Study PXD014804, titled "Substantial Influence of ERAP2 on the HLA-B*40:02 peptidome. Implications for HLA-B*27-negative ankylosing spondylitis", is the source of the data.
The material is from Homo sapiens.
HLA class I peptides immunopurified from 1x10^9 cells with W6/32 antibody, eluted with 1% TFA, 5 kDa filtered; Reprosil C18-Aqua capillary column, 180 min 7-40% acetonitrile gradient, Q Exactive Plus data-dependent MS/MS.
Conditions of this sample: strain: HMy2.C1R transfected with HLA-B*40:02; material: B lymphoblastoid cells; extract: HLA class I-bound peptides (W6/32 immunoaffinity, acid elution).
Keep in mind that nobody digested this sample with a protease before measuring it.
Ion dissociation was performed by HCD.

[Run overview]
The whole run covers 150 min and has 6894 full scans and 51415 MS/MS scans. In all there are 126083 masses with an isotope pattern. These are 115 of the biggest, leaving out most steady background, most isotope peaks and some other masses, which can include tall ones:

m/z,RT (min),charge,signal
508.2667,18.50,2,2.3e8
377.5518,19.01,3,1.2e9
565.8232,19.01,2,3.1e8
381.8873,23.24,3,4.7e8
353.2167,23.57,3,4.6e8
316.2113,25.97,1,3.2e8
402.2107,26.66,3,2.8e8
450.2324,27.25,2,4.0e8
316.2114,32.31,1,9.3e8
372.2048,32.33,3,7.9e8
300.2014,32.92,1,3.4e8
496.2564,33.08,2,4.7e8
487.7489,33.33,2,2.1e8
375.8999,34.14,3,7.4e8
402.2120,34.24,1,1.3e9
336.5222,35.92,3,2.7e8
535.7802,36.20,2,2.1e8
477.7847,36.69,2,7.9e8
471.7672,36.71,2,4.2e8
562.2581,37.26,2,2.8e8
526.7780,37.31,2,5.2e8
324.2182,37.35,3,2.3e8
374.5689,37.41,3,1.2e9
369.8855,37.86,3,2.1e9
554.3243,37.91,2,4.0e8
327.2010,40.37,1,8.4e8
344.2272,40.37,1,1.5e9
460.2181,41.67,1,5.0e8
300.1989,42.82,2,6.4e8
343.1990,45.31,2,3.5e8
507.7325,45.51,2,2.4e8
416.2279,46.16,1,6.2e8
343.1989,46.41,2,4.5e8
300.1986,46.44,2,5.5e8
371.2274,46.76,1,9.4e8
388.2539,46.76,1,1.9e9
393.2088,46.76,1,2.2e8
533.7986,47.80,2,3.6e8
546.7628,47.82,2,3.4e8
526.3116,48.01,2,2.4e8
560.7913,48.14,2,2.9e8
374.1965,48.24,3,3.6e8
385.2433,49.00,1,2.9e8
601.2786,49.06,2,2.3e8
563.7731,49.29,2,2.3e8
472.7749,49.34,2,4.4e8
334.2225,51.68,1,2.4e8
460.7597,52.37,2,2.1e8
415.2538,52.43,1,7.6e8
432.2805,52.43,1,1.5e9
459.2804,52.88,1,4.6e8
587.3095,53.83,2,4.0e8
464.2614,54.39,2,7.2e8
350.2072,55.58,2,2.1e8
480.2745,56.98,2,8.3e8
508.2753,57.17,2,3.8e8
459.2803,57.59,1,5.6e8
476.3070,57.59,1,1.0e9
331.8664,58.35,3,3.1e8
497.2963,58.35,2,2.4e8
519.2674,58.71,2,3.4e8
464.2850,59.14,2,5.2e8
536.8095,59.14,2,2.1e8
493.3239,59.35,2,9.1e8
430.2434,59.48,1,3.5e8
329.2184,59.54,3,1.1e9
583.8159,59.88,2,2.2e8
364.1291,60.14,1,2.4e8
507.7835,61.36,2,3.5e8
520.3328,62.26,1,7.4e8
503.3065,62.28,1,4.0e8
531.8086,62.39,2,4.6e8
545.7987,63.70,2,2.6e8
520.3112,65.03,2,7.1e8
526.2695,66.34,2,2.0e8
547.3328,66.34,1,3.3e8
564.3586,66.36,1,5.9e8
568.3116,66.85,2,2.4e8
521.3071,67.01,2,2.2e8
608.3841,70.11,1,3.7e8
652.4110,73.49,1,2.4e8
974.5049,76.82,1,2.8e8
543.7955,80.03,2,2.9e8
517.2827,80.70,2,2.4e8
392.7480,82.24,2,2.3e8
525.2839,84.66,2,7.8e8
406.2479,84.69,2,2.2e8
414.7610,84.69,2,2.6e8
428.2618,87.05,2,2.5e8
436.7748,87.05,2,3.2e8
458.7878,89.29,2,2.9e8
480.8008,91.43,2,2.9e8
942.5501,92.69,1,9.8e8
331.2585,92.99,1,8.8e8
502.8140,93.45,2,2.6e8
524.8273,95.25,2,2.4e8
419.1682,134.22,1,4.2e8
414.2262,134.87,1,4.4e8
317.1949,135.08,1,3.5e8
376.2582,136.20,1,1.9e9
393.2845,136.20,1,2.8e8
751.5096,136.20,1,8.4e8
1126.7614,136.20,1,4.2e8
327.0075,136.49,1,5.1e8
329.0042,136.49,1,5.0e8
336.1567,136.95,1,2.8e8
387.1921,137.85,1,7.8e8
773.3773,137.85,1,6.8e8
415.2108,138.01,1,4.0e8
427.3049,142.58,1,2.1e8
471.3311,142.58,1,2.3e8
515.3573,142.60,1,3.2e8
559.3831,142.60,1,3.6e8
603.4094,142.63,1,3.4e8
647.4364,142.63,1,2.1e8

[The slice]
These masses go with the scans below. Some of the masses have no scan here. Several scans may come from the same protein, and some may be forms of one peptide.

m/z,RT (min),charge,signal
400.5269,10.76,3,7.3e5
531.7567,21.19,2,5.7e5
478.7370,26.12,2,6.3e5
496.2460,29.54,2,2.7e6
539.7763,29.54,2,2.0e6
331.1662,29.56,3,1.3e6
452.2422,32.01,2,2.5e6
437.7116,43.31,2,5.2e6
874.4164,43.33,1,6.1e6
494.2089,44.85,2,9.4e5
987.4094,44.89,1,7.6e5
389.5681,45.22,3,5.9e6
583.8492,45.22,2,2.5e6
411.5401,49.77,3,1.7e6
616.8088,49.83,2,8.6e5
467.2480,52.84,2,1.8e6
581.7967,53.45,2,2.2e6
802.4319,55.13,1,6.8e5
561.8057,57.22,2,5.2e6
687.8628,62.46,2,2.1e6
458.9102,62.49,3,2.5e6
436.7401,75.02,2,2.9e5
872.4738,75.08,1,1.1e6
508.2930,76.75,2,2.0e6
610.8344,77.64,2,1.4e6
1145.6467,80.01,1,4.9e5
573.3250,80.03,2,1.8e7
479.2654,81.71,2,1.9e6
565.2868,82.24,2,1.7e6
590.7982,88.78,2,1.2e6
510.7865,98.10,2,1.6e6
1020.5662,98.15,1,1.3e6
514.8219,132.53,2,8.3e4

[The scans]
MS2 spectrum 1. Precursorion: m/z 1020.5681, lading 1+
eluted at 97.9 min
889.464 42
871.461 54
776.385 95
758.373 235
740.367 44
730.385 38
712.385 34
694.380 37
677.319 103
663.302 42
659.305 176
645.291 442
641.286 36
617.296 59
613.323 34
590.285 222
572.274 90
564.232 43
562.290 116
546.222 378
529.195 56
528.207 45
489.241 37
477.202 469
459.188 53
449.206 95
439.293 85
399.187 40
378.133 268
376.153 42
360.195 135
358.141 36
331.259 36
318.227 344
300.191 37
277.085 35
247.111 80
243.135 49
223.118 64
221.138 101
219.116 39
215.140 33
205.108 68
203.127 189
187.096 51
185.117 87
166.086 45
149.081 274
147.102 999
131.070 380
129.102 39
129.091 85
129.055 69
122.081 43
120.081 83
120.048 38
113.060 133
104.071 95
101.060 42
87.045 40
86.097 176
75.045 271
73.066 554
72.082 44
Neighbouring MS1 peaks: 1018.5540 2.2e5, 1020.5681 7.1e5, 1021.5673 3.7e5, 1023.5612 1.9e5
Marked peaks: 378.133 -> b3 | 477.202 -> b4 | 590.285 -> b5 | 677.319 -> b6 | 776.385 -> b7 | 889.464 -> b8 | 459.188 -> b4-H2O | 572.274 -> b5-H2O | 613.323 -> b6-CH4SO | 659.305 -> b6-H2O | 712.385 -> b7-CH4SO | 758.373 -> b7-H2O | 871.461 -> b8-H2O | 449.206 -> a4 | 562.290 -> a5 | 300.191 -> internal VIS | 358.141 -> internal EM(+15.99)V-H2O | 360.195 -> internal M(+15.99)VI | 376.153 -> internal EM(+15.99)V | 489.241 -> internal EM(+15.99)VI | 72.082 -> imm. V | 86.097 -> imm. L/I
Proposed peptide: TEM(+15.99)VISVLL, almost certain, 99%
Source protein: Anaphase-promoting complex subunit 5 (ANAPC5, Q9UJX4)

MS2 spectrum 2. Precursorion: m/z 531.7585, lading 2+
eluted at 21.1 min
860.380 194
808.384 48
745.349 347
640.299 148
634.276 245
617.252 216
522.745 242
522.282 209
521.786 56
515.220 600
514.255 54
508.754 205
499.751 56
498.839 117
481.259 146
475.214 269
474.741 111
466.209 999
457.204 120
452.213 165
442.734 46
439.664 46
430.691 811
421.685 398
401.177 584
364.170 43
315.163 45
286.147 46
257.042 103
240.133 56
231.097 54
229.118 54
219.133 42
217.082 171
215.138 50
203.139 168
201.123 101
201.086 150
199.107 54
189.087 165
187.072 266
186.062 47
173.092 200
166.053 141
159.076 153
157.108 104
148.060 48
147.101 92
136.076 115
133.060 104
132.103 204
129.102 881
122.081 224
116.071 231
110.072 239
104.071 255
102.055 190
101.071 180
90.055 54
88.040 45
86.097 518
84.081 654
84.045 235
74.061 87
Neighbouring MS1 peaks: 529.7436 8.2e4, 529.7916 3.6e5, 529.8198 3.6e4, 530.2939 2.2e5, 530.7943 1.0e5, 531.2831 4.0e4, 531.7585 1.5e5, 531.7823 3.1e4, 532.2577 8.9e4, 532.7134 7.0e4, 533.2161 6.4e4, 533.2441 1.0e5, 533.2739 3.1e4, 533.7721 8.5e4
Marked peaks: 132.103 -> y1 | 203.139 -> y2 | 617.252 -> b5 | 745.349 -> b6 | 860.380 -> b7 | 430.691 -> b7++ | 466.209 -> b8++ | 364.170 -> b6-H2O++ | 421.685 -> b7-H2O++ | 457.204 -> b8-H2O++ | 84.045 -> imm. E-H2O | 84.081 -> imm. K-NH3 | 86.097 -> imm. L/I | 88.040 -> imm. D | 102.055 -> imm. E
Proposed peptide: REEDSKDAL, highly likely, 90%
Source protein: AMP deaminase 3 (AMPD3, Q01432)

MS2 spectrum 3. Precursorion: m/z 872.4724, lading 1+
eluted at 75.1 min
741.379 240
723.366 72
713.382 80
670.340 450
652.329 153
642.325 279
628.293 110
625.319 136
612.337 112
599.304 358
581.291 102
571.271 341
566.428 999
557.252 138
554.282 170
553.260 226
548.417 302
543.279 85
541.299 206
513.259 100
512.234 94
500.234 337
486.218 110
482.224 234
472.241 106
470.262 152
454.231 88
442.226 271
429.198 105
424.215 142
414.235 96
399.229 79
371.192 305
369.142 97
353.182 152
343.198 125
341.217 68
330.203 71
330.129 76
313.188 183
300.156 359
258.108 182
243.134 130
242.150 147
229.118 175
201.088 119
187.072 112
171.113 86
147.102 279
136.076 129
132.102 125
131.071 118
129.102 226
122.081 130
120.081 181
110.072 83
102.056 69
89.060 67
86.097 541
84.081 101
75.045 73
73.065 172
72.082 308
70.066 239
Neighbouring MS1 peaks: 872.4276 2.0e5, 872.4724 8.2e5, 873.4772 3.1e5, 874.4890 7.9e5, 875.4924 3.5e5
Marked peaks: 132.102 -> y1 | 229.118 -> b2 | 300.156 -> b3 | 429.198 -> b4 | 486.218 -> b5 | 599.304 -> b6 | 670.340 -> b7 | 741.379 -> b8 | 581.291 -> b6-H2O | 652.329 -> b7-H2O | 723.366 -> b8-H2O | 713.382 -> a8 | 242.150 -> internal GLA | 258.108 -> internal AEG | 313.188 -> internal GLAA | 330.129 -> internal EAE | 371.192 -> internal AEGL | 72.082 -> imm. V | 86.097 -> imm. L/I | 102.056 -> imm. E
Proposed peptide: VEAEGLAAL, highly likely, 85% or GLAEDLAAL, less likely, 15%
Another sequence also explains some of the peaks.
Source protein: MMS19 nucleotide excision repair protein homolog (MMS19, Q96T76)

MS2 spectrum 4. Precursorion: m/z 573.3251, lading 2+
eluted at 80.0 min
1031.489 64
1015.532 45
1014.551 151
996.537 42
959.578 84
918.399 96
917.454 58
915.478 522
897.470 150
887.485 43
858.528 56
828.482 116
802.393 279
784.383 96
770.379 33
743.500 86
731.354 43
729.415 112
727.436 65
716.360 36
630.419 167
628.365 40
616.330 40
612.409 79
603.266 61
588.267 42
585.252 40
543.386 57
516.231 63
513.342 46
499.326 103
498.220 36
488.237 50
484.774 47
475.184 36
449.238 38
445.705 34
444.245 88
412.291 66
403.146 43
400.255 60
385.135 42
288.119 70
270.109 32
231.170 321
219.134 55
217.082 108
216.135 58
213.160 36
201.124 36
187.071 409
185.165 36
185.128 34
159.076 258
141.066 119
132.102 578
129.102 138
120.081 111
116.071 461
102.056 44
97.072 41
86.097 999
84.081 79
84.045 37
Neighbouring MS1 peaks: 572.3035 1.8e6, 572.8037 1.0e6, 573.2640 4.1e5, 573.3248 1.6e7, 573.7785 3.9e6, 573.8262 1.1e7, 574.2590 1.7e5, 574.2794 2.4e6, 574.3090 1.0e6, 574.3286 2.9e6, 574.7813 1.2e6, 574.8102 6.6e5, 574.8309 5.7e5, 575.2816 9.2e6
Marked peaks: 132.102 -> y1 | 231.170 -> y2 | 543.386 -> y5 | 630.419 -> y6 | 743.500 -> y7 | 858.528 -> y8 | 959.578 -> y9 | 187.071 -> b2 | 288.119 -> b3 | 403.146 -> b4 | 516.231 -> b5 | 603.266 -> b6 | 731.354 -> b7 | 802.393 -> b8 | 915.478 -> b9 | 1014.551 -> b10 | 213.160 -> y2-H2O | 612.409 -> y6-H2O | 270.109 -> b3-H2O | 385.135 -> b4-H2O | 498.220 -> b5-H2O | 585.252 -> b6-H2O | 784.383 -> b8-H2O | 897.470 -> b9-H2O | 449.238 -> b9-H2O++ | 996.537 -> b10-H2O | 159.076 -> a2 | 488.237 -> a5 | 887.485 -> a9 | 185.128 -> internal AL | 201.124 -> internal LS | 216.135 -> internal SK | 217.082 -> internal TD | 400.255 -> internal LSKA | 412.291 -> internal KALV | 444.245 -> internal DLSK | 84.045 -> imm. E-H2O | 84.081 -> imm. K-NH3 | 86.097 -> imm. L/I | 102.056 -> imm. E
Proposed peptide: GETDLSKALVL, almost certain, 99%
Source protein: Inositol monophosphatase 2 (IMPA2, O14732)

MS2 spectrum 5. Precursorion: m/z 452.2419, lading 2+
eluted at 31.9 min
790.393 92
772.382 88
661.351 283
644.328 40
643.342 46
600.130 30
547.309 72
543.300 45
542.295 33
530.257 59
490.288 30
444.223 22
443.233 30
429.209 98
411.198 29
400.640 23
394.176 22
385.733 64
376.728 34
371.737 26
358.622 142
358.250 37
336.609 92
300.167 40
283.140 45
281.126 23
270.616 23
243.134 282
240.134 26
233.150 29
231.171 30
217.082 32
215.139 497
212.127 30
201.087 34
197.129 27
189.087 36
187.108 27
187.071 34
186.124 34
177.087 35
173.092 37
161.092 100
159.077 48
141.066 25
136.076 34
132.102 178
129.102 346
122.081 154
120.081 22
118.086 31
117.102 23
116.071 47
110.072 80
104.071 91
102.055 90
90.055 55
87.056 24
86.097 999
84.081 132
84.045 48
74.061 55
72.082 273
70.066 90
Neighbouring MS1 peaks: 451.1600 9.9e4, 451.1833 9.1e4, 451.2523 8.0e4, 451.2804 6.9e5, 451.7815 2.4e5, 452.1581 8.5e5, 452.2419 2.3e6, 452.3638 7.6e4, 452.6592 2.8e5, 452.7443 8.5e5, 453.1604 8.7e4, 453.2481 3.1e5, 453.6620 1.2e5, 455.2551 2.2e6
Marked peaks: 132.102 -> y1 | 233.150 -> y2 | 490.288 -> y4 | 547.309 -> y5 | 661.351 -> y6 | 790.393 -> y7 | 243.134 -> b2 | 542.295 -> b5 | 772.382 -> b7 | 643.342 -> y6-H2O | 644.328 -> y6-NH3 | 215.139 -> a2 | 443.233 -> p-H2O++ | 186.124 -> internal GK | 300.167 -> internal NGK | 429.209 -> internal ENGK | 74.061 -> imm. T | 84.045 -> imm. E-H2O | 84.081 -> imm. K-NH3 | 86.097 -> imm. L/I | 87.056 -> imm. N | 102.055 -> imm. E
Proposed peptide: LENGKETL, highly likely, 85% or IENGEKIT, less likely, 10%
Another sequence also explains some of the peaks.
Source protein: HLA class I histocompatibility antigen, A alpha chain (HLA-A, P04439) (or a close relative)

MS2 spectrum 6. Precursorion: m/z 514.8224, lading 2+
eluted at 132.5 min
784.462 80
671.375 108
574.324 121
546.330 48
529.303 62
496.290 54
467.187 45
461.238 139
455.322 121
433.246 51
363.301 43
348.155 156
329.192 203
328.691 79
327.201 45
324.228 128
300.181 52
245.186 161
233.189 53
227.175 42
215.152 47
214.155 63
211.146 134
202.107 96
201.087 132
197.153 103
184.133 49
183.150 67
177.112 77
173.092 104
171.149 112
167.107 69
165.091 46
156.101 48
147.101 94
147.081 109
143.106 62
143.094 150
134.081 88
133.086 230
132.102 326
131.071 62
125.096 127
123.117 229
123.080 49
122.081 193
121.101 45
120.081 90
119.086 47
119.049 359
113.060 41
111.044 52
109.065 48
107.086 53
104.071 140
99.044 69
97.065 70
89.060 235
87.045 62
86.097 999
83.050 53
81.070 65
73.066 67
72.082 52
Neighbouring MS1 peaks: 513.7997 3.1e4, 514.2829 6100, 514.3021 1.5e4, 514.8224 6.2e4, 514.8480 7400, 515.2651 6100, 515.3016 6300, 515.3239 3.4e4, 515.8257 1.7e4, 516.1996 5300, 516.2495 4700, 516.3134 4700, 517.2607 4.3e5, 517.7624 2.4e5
Marked peaks: 132.102 -> y1 | 245.186 -> y2 | 455.322 -> y4 | 201.087 -> b2 | 348.155 -> b3 | 461.238 -> b4 | 574.324 -> b5 | 671.375 -> b6 | 784.462 -> b7 | 227.175 -> y2-H2O | 173.092 -> a2 | 433.246 -> a4 | 546.330 -> a5 | 324.228 -> internal LLP | 86.097 -> imm. L/I | 120.081 -> imm. F
Proposed peptide: AEFLLPLLI, almost certain, 99%
Source protein: MMS19 nucleotide excision repair protein homolog (MMS19, Q96T76)

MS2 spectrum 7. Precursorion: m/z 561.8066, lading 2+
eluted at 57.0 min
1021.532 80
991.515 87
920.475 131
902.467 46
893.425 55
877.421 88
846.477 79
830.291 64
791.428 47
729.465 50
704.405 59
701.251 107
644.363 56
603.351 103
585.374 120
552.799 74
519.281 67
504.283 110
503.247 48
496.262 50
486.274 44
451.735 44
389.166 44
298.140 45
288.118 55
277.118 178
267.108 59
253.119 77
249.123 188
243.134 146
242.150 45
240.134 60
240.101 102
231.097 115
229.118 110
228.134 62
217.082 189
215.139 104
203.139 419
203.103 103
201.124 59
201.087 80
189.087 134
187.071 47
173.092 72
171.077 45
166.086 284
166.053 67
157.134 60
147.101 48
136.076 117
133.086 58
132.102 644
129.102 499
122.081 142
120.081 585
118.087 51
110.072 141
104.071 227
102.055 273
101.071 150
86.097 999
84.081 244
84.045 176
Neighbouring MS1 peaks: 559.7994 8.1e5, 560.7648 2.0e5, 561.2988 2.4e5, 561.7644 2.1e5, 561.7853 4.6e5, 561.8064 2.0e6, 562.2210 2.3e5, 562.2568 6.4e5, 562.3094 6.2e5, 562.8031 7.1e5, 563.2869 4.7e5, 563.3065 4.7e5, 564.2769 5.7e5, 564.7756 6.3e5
Marked peaks: 132.102 -> y1 | 203.139 -> y2 | 277.118 -> b2 | 504.283 -> b4 | 603.351 -> b5 | 704.405 -> b6 | 791.428 -> b7 | 920.475 -> b8 | 991.515 -> b9 | 496.262 -> b9++ | 486.274 -> b4-H2O | 902.467 -> b8-H2O | 451.735 -> b8-H2O++ | 249.123 -> a2 | 552.799 -> p-H2O++ | 171.077 -> internal TS-H2O | 173.092 -> internal EA-CO | 189.087 -> internal TS | 201.087 -> internal EA | 201.124 -> internal VT | 217.082 -> internal SE | 288.118 -> internal SEA | 389.166 -> internal TSEA | 84.045 -> imm. E-H2O | 84.081 -> imm. K-NH3 | 86.097 -> imm. L/I | 102.055 -> imm. E | 120.081 -> imm. F
Proposed peptide: FEKVVTSEAL, almost certain, 99%
Source protein: ADP-ribosylation factor-related protein 1 (ARFRP1, Q13795)

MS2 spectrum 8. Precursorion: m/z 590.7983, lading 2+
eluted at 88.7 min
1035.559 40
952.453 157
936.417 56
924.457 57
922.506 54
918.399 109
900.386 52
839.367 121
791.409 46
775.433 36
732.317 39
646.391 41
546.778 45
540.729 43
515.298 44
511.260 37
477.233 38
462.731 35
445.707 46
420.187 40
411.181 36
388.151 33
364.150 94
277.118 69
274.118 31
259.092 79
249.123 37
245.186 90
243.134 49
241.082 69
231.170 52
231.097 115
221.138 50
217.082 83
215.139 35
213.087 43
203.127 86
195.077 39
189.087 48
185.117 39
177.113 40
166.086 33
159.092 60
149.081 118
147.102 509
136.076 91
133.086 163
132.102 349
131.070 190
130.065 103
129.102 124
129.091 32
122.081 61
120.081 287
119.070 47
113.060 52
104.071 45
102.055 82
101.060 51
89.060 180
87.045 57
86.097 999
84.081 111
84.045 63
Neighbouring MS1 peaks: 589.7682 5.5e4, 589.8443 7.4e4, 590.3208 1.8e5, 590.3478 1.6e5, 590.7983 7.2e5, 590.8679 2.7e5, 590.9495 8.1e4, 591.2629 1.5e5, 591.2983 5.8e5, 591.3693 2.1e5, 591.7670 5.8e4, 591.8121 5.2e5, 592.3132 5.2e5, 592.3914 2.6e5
Marked peaks: 132.102 -> y1 | 245.186 -> y2 | 646.391 -> y5 | 775.433 -> y6 | 922.506 -> y7 | 259.092 -> b2 | 936.417 -> b7 | 241.082 -> b2-H2O | 388.151 -> b3-H2O | 732.317 -> b6-H2O | 918.399 -> b7-H2O | 102.055 -> a1 | 231.097 -> a2 | 249.123 -> internal EF-CO | 274.118 -> internal SW | 277.118 -> internal EF | 515.298 -> internal KSWL | 84.045 -> imm. E-H2O | 84.081 -> imm. K-NH3 | 86.097 -> imm. L/I | 120.081 -> imm. F | 159.092 -> imm. W
Proposed peptide: EEFEKSWLL, almost certain, 99%
Source protein: Tetratricopeptide repeat protein 21B (TTC21B, Q7Z4L5)

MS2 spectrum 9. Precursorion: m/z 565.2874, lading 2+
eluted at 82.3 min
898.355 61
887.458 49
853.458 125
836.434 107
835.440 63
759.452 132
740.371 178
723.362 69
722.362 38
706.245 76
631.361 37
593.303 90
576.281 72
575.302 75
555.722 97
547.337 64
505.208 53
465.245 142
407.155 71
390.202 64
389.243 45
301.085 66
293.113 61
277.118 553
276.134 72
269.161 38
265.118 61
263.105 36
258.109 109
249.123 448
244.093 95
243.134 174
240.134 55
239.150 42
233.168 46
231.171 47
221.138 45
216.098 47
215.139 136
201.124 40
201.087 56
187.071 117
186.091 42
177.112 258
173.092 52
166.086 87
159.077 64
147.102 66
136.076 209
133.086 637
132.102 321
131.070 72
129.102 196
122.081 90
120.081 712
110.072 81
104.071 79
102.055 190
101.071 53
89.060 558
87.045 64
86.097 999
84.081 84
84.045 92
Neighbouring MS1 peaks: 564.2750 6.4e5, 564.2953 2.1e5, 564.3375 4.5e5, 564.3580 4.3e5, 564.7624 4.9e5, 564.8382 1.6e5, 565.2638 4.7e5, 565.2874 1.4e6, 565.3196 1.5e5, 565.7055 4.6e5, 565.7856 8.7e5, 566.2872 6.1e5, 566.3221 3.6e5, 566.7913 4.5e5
Marked peaks: 166.086 -> y1 | 465.245 -> y4 | 593.303 -> y5 | 740.371 -> y6 | 853.458 -> y7 | 277.118 -> b2 | 390.202 -> b3 | 576.281 -> y5-NH3 | 836.434 -> y7-NH3 | 249.123 -> a2 | 84.045 -> imm. E-H2O | 84.081 -> imm. K-NH3 | 86.097 -> imm. L/I | 101.071 -> imm. Q | 102.055 -> imm. E | 120.081 -> imm. F
Proposed peptide: FEIFQKNGF, almost certain, 99%
Source protein: Unconventional myosin-Ie (MYO1E, Q12965) (or a close relative)

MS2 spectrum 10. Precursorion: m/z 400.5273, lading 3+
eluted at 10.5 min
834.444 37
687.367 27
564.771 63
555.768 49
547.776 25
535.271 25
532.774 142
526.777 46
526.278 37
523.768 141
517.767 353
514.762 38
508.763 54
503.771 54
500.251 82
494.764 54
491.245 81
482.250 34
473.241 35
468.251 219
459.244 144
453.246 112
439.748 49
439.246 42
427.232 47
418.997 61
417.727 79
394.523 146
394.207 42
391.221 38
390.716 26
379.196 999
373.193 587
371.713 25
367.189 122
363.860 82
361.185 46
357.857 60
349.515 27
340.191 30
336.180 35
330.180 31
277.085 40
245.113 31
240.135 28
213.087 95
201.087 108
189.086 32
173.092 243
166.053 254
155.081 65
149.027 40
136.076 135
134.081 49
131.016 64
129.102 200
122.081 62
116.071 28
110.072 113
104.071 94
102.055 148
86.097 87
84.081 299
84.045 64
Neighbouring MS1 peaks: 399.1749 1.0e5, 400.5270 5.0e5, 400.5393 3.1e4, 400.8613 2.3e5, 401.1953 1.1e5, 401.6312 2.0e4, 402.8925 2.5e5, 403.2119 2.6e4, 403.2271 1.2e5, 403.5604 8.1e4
Marked peaks: 166.053 -> y1 | 500.251 -> y7++ | 564.771 -> y8++ | 201.087 -> b2 | 371.713 -> b6++ | 453.246 -> b7++ | 517.767 -> b8++ | 277.085 -> y2-H2O | 468.251 -> y7-CH4SO++ | 491.245 -> y7-H2O++ | 532.774 -> y8-CH4SO++ | 555.768 -> y8-H2O++ | 508.763 -> b8-H2O++ | 173.092 -> a2 | 379.196 -> p-CH4SO+++ | 394.523 -> p-H2O+++ | 84.045 -> imm. E-H2O | 84.081 -> imm. K-NH3 | 102.055 -> imm. E | 136.076 -> imm. Y
Proposed peptide: AEKRKEYEM(+15.99), almost certain, 98%
Source protein: DnaJ homolog subfamily C member 14 (DNAJC14, Q6Y2X3)

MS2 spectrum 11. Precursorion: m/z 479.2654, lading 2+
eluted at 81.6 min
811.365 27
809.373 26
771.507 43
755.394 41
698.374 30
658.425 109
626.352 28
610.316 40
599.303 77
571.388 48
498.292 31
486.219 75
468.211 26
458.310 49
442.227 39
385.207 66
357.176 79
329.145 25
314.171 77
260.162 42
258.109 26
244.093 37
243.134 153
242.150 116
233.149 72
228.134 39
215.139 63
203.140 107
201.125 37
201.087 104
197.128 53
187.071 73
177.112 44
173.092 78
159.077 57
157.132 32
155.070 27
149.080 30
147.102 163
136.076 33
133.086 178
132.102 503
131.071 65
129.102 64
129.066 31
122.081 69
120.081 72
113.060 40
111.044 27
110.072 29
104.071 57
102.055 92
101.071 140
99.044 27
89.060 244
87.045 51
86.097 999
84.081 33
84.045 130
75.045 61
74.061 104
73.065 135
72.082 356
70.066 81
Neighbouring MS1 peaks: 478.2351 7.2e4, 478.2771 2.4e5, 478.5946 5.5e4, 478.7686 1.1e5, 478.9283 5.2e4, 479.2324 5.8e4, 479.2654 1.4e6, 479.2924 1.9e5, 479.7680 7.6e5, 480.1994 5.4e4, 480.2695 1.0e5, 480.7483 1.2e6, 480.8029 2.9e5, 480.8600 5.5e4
Marked peaks: 132.102 -> y1 | 203.140 -> y2 | 201.087 -> b2 | 314.171 -> b3 | 385.207 -> b4 | 498.292 -> b5 | 626.352 -> b6 | 755.394 -> b7 | 442.227 -> y4-H2O | 173.092 -> a2 | 329.145 -> internal QEA | 84.045 -> imm. E-H2O | 86.097 -> imm. L/I | 101.071 -> imm. Q | 102.055 -> imm. E
Proposed peptide: AELALQEAI, almost certain, 98%
Source protein: Anaphase-promoting complex subunit 5 (ANAPC5, Q9UJX4)

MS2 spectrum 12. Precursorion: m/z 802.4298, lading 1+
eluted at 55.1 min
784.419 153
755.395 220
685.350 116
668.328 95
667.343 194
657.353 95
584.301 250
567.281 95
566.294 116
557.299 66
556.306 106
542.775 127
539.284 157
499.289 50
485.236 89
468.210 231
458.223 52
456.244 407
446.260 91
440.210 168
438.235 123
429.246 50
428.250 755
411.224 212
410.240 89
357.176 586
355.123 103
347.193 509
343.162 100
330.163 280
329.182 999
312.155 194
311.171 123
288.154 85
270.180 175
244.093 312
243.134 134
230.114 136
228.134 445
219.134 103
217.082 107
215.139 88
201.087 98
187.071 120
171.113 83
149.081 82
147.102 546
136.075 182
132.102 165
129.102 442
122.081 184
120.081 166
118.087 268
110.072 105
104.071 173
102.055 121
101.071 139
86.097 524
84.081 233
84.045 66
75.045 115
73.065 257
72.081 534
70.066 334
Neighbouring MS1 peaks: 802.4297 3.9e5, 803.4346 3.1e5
Marked peaks: 118.087 -> y1 | 219.134 -> y2 | 347.193 -> y3 | 446.260 -> y4 | 187.071 -> b2 | 244.093 -> b3 | 357.176 -> b4 | 456.244 -> b5 | 584.301 -> b6 | 685.350 -> b7 | 329.182 -> y3-H2O | 428.250 -> y4-H2O | 438.235 -> b5-H2O | 566.294 -> b6-H2O | 567.281 -> b6-NH3 | 667.343 -> b7-H2O | 668.328 -> b7-NH3 | 556.306 -> a6 | 657.353 -> a7 | 784.419 -> p-H2O | 270.180 -> internal GLV | 72.081 -> imm. V | 84.045 -> imm. E-H2O | 86.097 -> imm. L/I | 101.071 -> imm. Q | 102.055 -> imm. E
Proposed peptide: GEGLVQTV, highly likely, 95%
Source protein: Nucleolar protein 6 (NOL6, Q9H6R4)

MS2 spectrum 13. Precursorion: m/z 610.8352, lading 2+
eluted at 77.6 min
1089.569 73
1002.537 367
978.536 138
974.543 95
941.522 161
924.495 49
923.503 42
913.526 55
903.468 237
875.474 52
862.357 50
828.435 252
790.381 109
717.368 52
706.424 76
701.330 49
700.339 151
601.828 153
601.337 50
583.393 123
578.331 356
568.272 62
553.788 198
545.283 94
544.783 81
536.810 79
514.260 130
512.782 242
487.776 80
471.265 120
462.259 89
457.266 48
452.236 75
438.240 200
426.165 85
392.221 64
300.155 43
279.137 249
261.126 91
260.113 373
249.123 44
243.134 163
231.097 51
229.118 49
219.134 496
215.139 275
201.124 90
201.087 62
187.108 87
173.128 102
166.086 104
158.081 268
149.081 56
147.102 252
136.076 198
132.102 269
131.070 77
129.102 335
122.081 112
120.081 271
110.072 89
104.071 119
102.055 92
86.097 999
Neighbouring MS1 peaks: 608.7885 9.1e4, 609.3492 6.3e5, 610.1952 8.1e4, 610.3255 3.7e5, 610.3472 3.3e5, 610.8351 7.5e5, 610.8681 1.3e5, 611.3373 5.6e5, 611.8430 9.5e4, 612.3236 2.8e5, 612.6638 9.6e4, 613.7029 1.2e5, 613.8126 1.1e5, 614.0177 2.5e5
Marked peaks: 132.102 -> y1 | 219.134 -> y2 | 978.536 -> y8 | 243.134 -> b2 | 790.381 -> b6 | 903.468 -> b7 | 452.236 -> b7++ | 1002.537 -> b8 | 1089.569 -> b9 | 545.283 -> b9++ | 201.124 -> y2-H2O | 215.139 -> a2 | 875.474 -> a7 | 974.543 -> a8 | 601.828 -> p-H2O++ | 86.097 -> imm. L/I | 102.055 -> imm. E | 136.076 -> imm. Y
Proposed peptide: LENYRNLVSL, almost certain, 99%
Source protein: Zinc finger protein 766 (ZNF766, Q5HY98) (or a close relative)

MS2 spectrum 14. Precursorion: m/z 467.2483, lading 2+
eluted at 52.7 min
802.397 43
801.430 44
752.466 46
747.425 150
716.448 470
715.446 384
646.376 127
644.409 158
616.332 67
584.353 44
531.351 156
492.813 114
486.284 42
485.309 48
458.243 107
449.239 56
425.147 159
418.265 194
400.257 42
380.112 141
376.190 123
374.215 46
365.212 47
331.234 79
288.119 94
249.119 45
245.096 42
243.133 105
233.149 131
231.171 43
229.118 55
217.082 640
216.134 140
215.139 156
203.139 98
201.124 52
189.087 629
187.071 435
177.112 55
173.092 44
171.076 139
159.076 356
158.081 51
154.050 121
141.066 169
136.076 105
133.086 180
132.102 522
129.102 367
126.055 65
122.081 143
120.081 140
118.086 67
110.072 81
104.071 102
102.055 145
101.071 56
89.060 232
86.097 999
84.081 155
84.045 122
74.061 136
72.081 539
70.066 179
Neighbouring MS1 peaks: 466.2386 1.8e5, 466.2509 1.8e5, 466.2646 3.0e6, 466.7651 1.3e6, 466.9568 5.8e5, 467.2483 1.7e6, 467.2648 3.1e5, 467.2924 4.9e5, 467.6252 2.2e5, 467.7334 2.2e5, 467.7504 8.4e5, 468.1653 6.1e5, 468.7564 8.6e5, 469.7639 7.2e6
Relative to scan 4, this peptide measures about 212.15 Da lighter. The peaks in common include scan 4's b2, b3, b8 and y1. Shifted by that mass: that scan's y5 to 331.234 (y3 here), y6 to 418.265 (y4 here), y7 to 531.351 (y5 here), y8 to 646.376 (y6 here), y9 to 747.425 (y7 here).
Marked peaks: 132.102 -> y1 | 203.139 -> y2 | 331.234 -> y3 | 418.265 -> y4 | 531.351 -> y5 | 646.376 -> y6 | 747.425 -> y7 | 374.215 -> y7++ | 187.071 -> b2 | 288.119 -> b3 | 802.397 -> b8 | 400.257 -> y4-H2O | 201.124 -> y4-NH3++ | 365.212 -> y7-H2O++ | 159.076 -> a2 | 458.243 -> p-H2O++ | 74.061 -> imm. T | 84.045 -> imm. E-H2O | 84.081 -> imm. K-NH3 | 86.097 -> imm. L/I | 102.055 -> imm. E
Proposed peptide: GETDLSKAL, almost certain, 99%
Source protein: Inositol monophosphatase 2 (IMPA2, O14732)

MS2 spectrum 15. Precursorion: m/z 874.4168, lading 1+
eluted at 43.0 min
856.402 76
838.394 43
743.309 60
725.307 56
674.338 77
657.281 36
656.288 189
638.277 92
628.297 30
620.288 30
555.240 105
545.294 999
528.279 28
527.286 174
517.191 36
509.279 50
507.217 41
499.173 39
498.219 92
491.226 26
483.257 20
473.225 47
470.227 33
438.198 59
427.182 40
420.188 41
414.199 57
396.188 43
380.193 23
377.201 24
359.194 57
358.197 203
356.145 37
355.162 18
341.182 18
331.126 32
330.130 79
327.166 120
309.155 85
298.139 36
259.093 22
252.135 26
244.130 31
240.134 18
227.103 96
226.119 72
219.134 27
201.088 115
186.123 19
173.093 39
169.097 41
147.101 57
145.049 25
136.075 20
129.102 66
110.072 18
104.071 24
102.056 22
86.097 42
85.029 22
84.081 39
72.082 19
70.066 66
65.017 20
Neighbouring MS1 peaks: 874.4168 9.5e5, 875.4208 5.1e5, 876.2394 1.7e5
Marked peaks: 219.134 -> y2 | 377.201 -> y4 | 545.294 -> y6 | 674.338 -> y7 | 201.088 -> b2 | 330.130 -> b3 | 427.182 -> b4 | 498.219 -> b5 | 555.240 -> b6 | 656.288 -> b7 | 359.194 -> y4-H2O | 527.286 -> y6-H2O | 638.277 -> b7-H2O | 725.307 -> b8-H2O | 173.093 -> a2 | 470.227 -> a5 | 628.297 -> a7 | 856.402 -> p-H2O | 169.097 -> internal PA | 226.119 -> internal PAG | 227.103 -> internal EP | 259.093 -> internal EE | 298.139 -> internal EPA | 327.166 -> internal PAGT | 355.162 -> internal EPAG | 356.145 -> internal EEP | 414.199 -> internal PAGTS | 70.066 -> imm. P | 86.097 -> imm. L/I | 102.056 -> imm. E
Proposed peptide: AEEPAGTSL, almost certain, 99%
Source protein: Peroxisome assembly protein 26 (PEX26, Q7Z412)

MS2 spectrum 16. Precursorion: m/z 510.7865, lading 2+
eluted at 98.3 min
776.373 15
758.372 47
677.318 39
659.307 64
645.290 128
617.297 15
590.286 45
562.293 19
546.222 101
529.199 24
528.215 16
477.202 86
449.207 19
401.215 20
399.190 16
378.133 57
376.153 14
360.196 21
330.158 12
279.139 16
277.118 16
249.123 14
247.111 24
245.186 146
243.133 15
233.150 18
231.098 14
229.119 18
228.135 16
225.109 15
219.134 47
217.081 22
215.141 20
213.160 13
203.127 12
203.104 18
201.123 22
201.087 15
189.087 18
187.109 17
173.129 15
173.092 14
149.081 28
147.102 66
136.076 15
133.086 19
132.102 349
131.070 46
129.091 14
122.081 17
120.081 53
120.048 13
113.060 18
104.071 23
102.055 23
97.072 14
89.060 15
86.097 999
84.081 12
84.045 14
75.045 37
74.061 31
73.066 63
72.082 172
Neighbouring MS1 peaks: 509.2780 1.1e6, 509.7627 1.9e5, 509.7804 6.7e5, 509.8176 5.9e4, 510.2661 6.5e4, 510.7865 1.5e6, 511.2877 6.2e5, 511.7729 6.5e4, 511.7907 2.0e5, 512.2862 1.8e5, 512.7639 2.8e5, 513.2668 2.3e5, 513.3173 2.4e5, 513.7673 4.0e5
Same neutral mass as scan 1, at another charge and at about the same time. Shared peaks include that scan's b3, b4, b5 and b6.
Marked peaks: 132.102 -> y1 | 245.186 -> y2 | 231.098 -> b2 | 378.133 -> b3 | 477.202 -> b4 | 590.286 -> b5 | 677.318 -> b6 | 659.307 -> b6-H2O | 758.372 -> b7-H2O | 74.061 -> a1 | 203.104 -> a2 | 449.207 -> a4 | 562.293 -> a5 | 173.129 -> internal IS-CO | 187.109 -> internal SV | 201.123 -> internal IS | 213.160 -> internal VI | 247.111 -> internal M(+15.99)V | 360.196 -> internal M(+15.99)VI | 376.153 -> internal EM(+15.99)V | 72.082 -> imm. V | 84.045 -> imm. E-H2O | 86.097 -> imm. L/I | 102.055 -> imm. E
Proposed peptide: TEM(+15.99)VISVLL, almost certain, 99%
Source protein: Anaphase-promoting complex subunit 5 (ANAPC5, Q9UJX4)

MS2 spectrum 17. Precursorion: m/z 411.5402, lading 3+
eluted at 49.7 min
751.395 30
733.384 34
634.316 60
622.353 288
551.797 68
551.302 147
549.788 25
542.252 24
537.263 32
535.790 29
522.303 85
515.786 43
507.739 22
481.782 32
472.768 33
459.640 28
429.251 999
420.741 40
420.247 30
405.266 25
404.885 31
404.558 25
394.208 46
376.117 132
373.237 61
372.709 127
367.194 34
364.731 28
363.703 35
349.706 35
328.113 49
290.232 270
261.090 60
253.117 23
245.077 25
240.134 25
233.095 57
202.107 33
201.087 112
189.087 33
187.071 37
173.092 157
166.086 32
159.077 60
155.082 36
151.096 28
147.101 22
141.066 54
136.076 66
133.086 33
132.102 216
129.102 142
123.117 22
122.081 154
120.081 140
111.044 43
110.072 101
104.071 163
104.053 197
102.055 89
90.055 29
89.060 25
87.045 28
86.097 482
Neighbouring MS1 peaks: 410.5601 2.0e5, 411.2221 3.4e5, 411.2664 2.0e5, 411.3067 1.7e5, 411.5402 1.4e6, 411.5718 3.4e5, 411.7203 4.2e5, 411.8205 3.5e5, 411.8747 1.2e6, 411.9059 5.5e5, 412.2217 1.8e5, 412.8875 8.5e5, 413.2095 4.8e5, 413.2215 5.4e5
Marked peaks: 132.102 -> y1 | 429.251 -> y8++ | 261.090 -> b2 | 376.117 -> b3 | 507.739 -> b9++ | 420.247 -> y8-H2O++ | 420.741 -> y8-NH3++ | 542.252 -> b10-H2O++ | 233.095 -> a2 | 86.097 -> imm. L/I | 102.055 -> imm. E | 104.053 -> imm. M
Proposed peptide: MEDPRRAASSL, highly likely, 90%
Source protein: POU domain class 2-associating factor 1 (POU2AF1, Q16633)

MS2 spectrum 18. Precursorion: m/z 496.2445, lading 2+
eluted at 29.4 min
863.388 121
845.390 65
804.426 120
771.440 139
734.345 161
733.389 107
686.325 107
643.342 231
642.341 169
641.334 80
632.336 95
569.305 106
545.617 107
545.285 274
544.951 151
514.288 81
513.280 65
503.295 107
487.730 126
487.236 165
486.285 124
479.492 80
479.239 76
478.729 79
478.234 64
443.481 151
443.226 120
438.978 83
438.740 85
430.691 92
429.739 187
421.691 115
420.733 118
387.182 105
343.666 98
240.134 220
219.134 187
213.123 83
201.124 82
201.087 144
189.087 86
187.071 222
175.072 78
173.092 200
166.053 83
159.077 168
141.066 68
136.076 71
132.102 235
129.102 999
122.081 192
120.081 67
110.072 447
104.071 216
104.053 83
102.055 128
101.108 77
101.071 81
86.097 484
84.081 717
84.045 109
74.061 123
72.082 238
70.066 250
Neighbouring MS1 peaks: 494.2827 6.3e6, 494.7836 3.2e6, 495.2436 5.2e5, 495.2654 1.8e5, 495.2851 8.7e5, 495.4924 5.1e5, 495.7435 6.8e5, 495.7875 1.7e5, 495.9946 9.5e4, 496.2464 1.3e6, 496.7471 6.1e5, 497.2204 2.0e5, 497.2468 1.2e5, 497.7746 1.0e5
Marked peaks: 132.102 -> y1 | 219.134 -> y2 | 443.226 -> y4 | 734.345 -> y7 | 863.388 -> y8 | 686.325 -> b6 | 343.666 -> b6++ | 387.182 -> b7++ | 201.124 -> y2-H2O | 240.134 -> b2-H2O | 421.691 -> b8-H2O++ | 101.108 -> a1 | 487.236 -> p-H2O++ | 487.730 -> p-NH3++ | 84.045 -> imm. E-H2O | 84.081 -> imm. K-NH3 | 86.097 -> imm. L/I | 102.055 -> imm. E | 110.072 -> imm. H | 120.081 -> imm. F
Proposed peptide: KEFSGHSSL, almost certain, 99%
Source protein: Zinc finger protein 766 (ZNF766, Q5HY98)

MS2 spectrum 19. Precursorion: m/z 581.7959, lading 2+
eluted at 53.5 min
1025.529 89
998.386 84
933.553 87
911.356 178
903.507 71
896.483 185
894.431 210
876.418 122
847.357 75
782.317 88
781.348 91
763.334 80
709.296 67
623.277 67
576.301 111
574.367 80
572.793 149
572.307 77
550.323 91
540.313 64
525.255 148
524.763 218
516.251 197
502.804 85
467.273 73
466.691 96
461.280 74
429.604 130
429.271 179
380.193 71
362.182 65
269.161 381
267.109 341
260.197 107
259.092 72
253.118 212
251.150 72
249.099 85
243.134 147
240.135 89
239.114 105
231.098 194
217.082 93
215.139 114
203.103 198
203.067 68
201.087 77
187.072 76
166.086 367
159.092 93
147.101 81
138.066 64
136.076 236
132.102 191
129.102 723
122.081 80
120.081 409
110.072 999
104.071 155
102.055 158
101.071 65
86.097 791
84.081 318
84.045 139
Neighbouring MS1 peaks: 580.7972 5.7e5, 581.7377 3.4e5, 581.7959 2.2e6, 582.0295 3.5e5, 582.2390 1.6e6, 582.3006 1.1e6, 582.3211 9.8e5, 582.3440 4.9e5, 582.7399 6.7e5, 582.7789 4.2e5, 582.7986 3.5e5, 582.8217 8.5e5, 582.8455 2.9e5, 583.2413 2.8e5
Marked peaks: 132.102 -> y1 | 269.161 -> y2 | 540.313 -> y5 | 896.483 -> y8 | 1025.529 -> y9 | 267.109 -> b2 | 380.193 -> b3 | 623.277 -> b5 | 781.348 -> b7 | 894.431 -> b8 | 516.251 -> b9++ | 251.150 -> y2-H2O | 249.099 -> b2-H2O | 362.182 -> b3-H2O | 763.334 -> b7-H2O | 876.418 -> b8-H2O | 239.114 -> a2 | 572.793 -> p-H2O++ | 215.139 -> internal TI | 243.134 -> internal EI | 84.045 -> imm. E-H2O | 86.097 -> imm. L/I | 101.071 -> imm. Q | 102.055 -> imm. E | 110.072 -> imm. H
Proposed peptide: HEIQDGTIHL, almost certain, 99%
Source protein: Inactive histone-lysine N-methyltransferase 2E (KMT2E, Q8IZD2)

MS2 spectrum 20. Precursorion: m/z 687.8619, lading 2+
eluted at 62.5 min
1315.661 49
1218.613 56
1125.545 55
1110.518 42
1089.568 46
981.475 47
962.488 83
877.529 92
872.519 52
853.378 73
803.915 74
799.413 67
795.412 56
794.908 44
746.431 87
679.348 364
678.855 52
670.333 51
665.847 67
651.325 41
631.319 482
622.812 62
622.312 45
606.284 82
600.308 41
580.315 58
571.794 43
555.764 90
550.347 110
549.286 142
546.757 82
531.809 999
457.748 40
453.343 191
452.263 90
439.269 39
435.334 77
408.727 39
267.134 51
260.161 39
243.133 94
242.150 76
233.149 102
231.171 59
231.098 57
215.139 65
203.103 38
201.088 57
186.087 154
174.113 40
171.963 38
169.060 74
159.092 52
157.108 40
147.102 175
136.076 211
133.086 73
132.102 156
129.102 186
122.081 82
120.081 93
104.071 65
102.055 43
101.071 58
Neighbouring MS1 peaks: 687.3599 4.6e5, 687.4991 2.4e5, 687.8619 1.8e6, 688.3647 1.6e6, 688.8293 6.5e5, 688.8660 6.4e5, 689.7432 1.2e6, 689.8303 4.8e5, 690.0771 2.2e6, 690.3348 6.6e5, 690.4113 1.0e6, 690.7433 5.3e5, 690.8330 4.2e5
Marked peaks: 132.102 -> y1 | 233.149 -> y2 | 1089.568 -> y8 | 1218.613 -> y9 | 408.727 -> b6++ | 571.794 -> b8++ | 622.312 -> b9++ | 215.139 -> y2-H2O | 799.413 -> b6-NH3 | 962.488 -> b7-NH3 | 1125.545 -> b8-NH3 | 678.855 -> p-H2O++ | 679.348 -> p-NH3++ | 101.071 -> imm. Q | 102.055 -> imm. E | 120.081 -> imm. F | 136.076 -> imm. Y | 622.812 -> b9++ iso1
Proposed peptide: REFVRQYYTL, almost certain, 99%
Source protein: Ras GTPase-activating protein-binding protein 1 (G3BP1, Q13283) (or a close relative)

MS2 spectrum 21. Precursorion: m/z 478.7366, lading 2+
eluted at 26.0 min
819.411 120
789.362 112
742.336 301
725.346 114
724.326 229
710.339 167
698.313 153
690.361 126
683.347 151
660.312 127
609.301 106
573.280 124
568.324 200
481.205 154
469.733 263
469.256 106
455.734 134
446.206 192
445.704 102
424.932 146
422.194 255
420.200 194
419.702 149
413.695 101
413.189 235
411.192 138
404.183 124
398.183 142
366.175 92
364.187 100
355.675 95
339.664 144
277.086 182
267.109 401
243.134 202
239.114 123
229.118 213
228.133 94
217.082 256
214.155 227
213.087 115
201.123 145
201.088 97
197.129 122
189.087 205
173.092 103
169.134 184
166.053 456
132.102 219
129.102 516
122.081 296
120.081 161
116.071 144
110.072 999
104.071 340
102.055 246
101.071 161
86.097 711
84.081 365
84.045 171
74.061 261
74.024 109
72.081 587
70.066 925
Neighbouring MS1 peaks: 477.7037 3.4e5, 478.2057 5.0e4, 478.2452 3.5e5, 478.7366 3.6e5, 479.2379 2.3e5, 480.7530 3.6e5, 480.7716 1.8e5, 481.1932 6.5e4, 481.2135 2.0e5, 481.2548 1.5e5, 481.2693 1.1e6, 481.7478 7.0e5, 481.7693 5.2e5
Marked peaks: 132.102 -> y1 | 690.361 -> y6 | 819.411 -> y7 | 267.109 -> b2 | 366.175 -> b3 | 481.205 -> b4 | 609.301 -> b5 | 413.189 -> b7++ | 243.134 -> y2-H2O | 573.280 -> y5-H2O | 339.664 -> b6-H2O++ | 404.183 -> b7-H2O++ | 239.114 -> a2 | 469.733 -> p-H2O++ | 72.081 -> imm. V | 84.045 -> imm. E-H2O | 84.081 -> imm. K-NH3 | 86.097 -> imm. L/I | 102.055 -> imm. E | 110.072 -> imm. H
Proposed peptide: HEVDKSEL, almost certain, 99%
Source protein: Ras GTPase-activating protein-binding protein 1 (G3BP1, Q13283)

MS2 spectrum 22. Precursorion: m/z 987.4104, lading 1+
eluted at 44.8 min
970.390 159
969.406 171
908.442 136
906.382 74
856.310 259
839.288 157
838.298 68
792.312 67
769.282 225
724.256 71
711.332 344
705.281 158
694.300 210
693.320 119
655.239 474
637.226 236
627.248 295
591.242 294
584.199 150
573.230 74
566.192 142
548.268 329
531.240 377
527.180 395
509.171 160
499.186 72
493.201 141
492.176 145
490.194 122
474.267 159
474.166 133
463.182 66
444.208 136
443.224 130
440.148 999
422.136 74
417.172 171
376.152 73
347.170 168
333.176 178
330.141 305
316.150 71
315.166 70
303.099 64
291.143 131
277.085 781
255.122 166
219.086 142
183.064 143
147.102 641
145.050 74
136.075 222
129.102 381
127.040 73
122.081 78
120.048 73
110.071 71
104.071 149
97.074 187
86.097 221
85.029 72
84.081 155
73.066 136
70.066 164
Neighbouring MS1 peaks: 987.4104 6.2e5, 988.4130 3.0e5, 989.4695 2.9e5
Marked peaks: 333.176 -> y3 | 548.268 -> y6 | 711.332 -> y7 | 277.085 -> b2 | 440.148 -> b3 | 527.180 -> b4 | 584.199 -> b5 | 655.239 -> b6 | 769.282 -> b7 | 856.310 -> b8 | 315.166 -> y3-H2O | 443.224 -> y5-H2O | 444.208 -> y5-NH3 | 531.240 -> y6-NH3 | 693.320 -> y7-H2O | 694.300 -> y7-NH3 | 376.152 -> b3-CH4SO | 463.182 -> b4-CH4SO | 509.171 -> b4-H2O | 566.192 -> b5-H2O | 591.242 -> b6-CH4SO | 637.226 -> b6-H2O | 705.281 -> b7-CH4SO | 792.312 -> b8-CH4SO | 838.298 -> b8-H2O | 839.288 -> b8-NH3 | 120.048 -> a1 | 499.186 -> a4 | 627.248 -> a6 | 969.406 -> p-H2O | 970.390 -> p-NH3 | 330.141 -> internal SGAN | 86.097 -> imm. L/I | 136.075 -> imm. Y
Proposed peptide: M(+15.99)EYSGANSI, almost certain, 99%
Source protein: Bystin (BYSL, Q13895)

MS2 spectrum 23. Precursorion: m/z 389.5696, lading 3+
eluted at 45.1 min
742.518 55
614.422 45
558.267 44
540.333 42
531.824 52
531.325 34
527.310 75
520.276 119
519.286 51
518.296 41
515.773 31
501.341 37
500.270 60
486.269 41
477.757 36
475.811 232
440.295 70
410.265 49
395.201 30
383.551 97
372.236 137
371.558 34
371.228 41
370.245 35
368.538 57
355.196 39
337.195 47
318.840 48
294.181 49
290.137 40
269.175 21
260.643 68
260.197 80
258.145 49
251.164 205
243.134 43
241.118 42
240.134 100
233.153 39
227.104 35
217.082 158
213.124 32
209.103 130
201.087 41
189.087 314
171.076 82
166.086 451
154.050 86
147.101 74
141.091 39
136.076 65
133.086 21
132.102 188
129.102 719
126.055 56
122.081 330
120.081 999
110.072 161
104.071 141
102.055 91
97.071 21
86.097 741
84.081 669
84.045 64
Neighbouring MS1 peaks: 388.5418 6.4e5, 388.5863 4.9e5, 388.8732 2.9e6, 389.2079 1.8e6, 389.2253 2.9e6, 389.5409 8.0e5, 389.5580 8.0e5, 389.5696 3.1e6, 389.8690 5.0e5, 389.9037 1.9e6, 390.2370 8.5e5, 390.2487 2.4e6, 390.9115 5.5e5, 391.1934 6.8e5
Marked peaks: 132.102 -> y1 | 260.197 -> y2 | 501.341 -> y4 | 614.422 -> y5 | 742.518 -> y6 | 440.295 -> y7++ | 475.811 -> y8++ | 540.333 -> y9++ | 217.082 -> b2 | 518.296 -> b9++ | 370.245 -> y3-H2O | 371.228 -> y3-NH3 | 531.325 -> y9-H2O++ | 531.824 -> y9-NH3++ | 189.087 -> a2 | 84.045 -> imm. E-H2O | 84.081 -> imm. K-NH3 | 86.097 -> imm. L/I | 102.055 -> imm. E | 110.072 -> imm. H
Proposed peptide: SEAHKLLQKL, almost certain, 99%
Source protein: Anaphase-promoting complex subunit 5 (ANAPC5, Q9UJX4)

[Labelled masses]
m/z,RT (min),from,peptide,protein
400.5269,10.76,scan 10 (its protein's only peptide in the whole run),AEKRKEYEM(+15.99),DNAJC14 (rests on one peptide)
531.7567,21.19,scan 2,REEDSKDAL,AMPD3
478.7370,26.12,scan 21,HEVDKSEL,G3BP1
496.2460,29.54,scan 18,KEFSGHSSL,ZNF766
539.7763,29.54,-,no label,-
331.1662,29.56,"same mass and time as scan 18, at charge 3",KEFSGHSSL,ZNF766
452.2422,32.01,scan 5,LENGKETL,HLA-A (or a close relative)
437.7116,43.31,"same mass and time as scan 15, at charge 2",AEEPAGTSL,PEX26
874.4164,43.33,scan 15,AEEPAGTSL,PEX26
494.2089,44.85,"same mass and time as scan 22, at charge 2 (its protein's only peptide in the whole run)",M(+15.99)EYSGANSI,BYSL (rests on one peptide)
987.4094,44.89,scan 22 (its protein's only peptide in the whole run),M(+15.99)EYSGANSI,BYSL (rests on one peptide)
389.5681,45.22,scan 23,SEAHKLLQKL,ANAPC5
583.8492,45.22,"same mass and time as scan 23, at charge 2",SEAHKLLQKL,ANAPC5
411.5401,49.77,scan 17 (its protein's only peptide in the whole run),MEDPRRAASSL,POU2AF1 (rests on one peptide)
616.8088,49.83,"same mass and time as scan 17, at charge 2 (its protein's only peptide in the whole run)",MEDPRRAASSL,POU2AF1 (rests on one peptide)
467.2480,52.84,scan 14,GETDLSKAL,IMPA2
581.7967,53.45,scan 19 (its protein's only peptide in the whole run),HEIQDGTIHL,KMT2E (rests on one peptide)
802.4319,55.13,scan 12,GEGLVQTV,NOL6
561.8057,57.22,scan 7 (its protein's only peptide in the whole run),FEKVVTSEAL,ARFRP1 (rests on one peptide)
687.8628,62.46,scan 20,REFVRQYYTL,G3BP1 (or a close relative)
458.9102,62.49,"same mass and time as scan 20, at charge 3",REFVRQYYTL,G3BP1 (or a close relative)
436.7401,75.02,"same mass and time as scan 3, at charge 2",VEAEGLAAL,MMS19
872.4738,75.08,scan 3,VEAEGLAAL,MMS19
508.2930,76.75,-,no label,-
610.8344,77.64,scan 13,LENYRNLVSL,ZNF766 (or a close relative)
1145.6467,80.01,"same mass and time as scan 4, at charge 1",GETDLSKALVL,IMPA2
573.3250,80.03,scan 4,GETDLSKALVL,IMPA2
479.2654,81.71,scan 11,AELALQEAI,ANAPC5
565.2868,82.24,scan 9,FEIFQKNGF,MYO1E (or a close relative)
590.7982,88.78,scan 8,EEFEKSWLL,TTC21B
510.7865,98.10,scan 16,TEM(+15.99)VISVLL,ANAPC5
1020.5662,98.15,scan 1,TEM(+15.99)VISVLL,ANAPC5
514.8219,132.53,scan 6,AEFLLPLLI,MMS19

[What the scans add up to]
- Scans 1, 11, 16 and 23: 3 peptides of Anaphase-promoting complex subunit 5 (ANAPC5, Q9UJX4). These scans cover residues 320-328, 558-567 and 577-585 of its 755 residues.
- Scans 3 and 6: 2 peptides of MMS19 nucleotide excision repair protein homolog (MMS19, Q96T76). These scans cover residues 256-264 and 317-325 of its 1030 residues.
- Scans 4 and 14: 2 peptides of Inositol monophosphatase 2 (IMPA2, O14732). These scans cover residues 161-171 of its 288 residues.
- Scans 13 and 18: 2 peptides of Zinc finger protein 766 (ZNF766, Q5HY98). These scans cover residues 39-48 and 334-342 of its 468 residues. 1 of the peptides could also come from a close relative.
- Scans 20 and 21: 2 peptides of Ras GTPase-activating protein-binding protein 1 (G3BP1, Q13283). These scans cover residues 13-22 and 349-356 of its 466 residues. 1 of the peptides could also come from a close relative.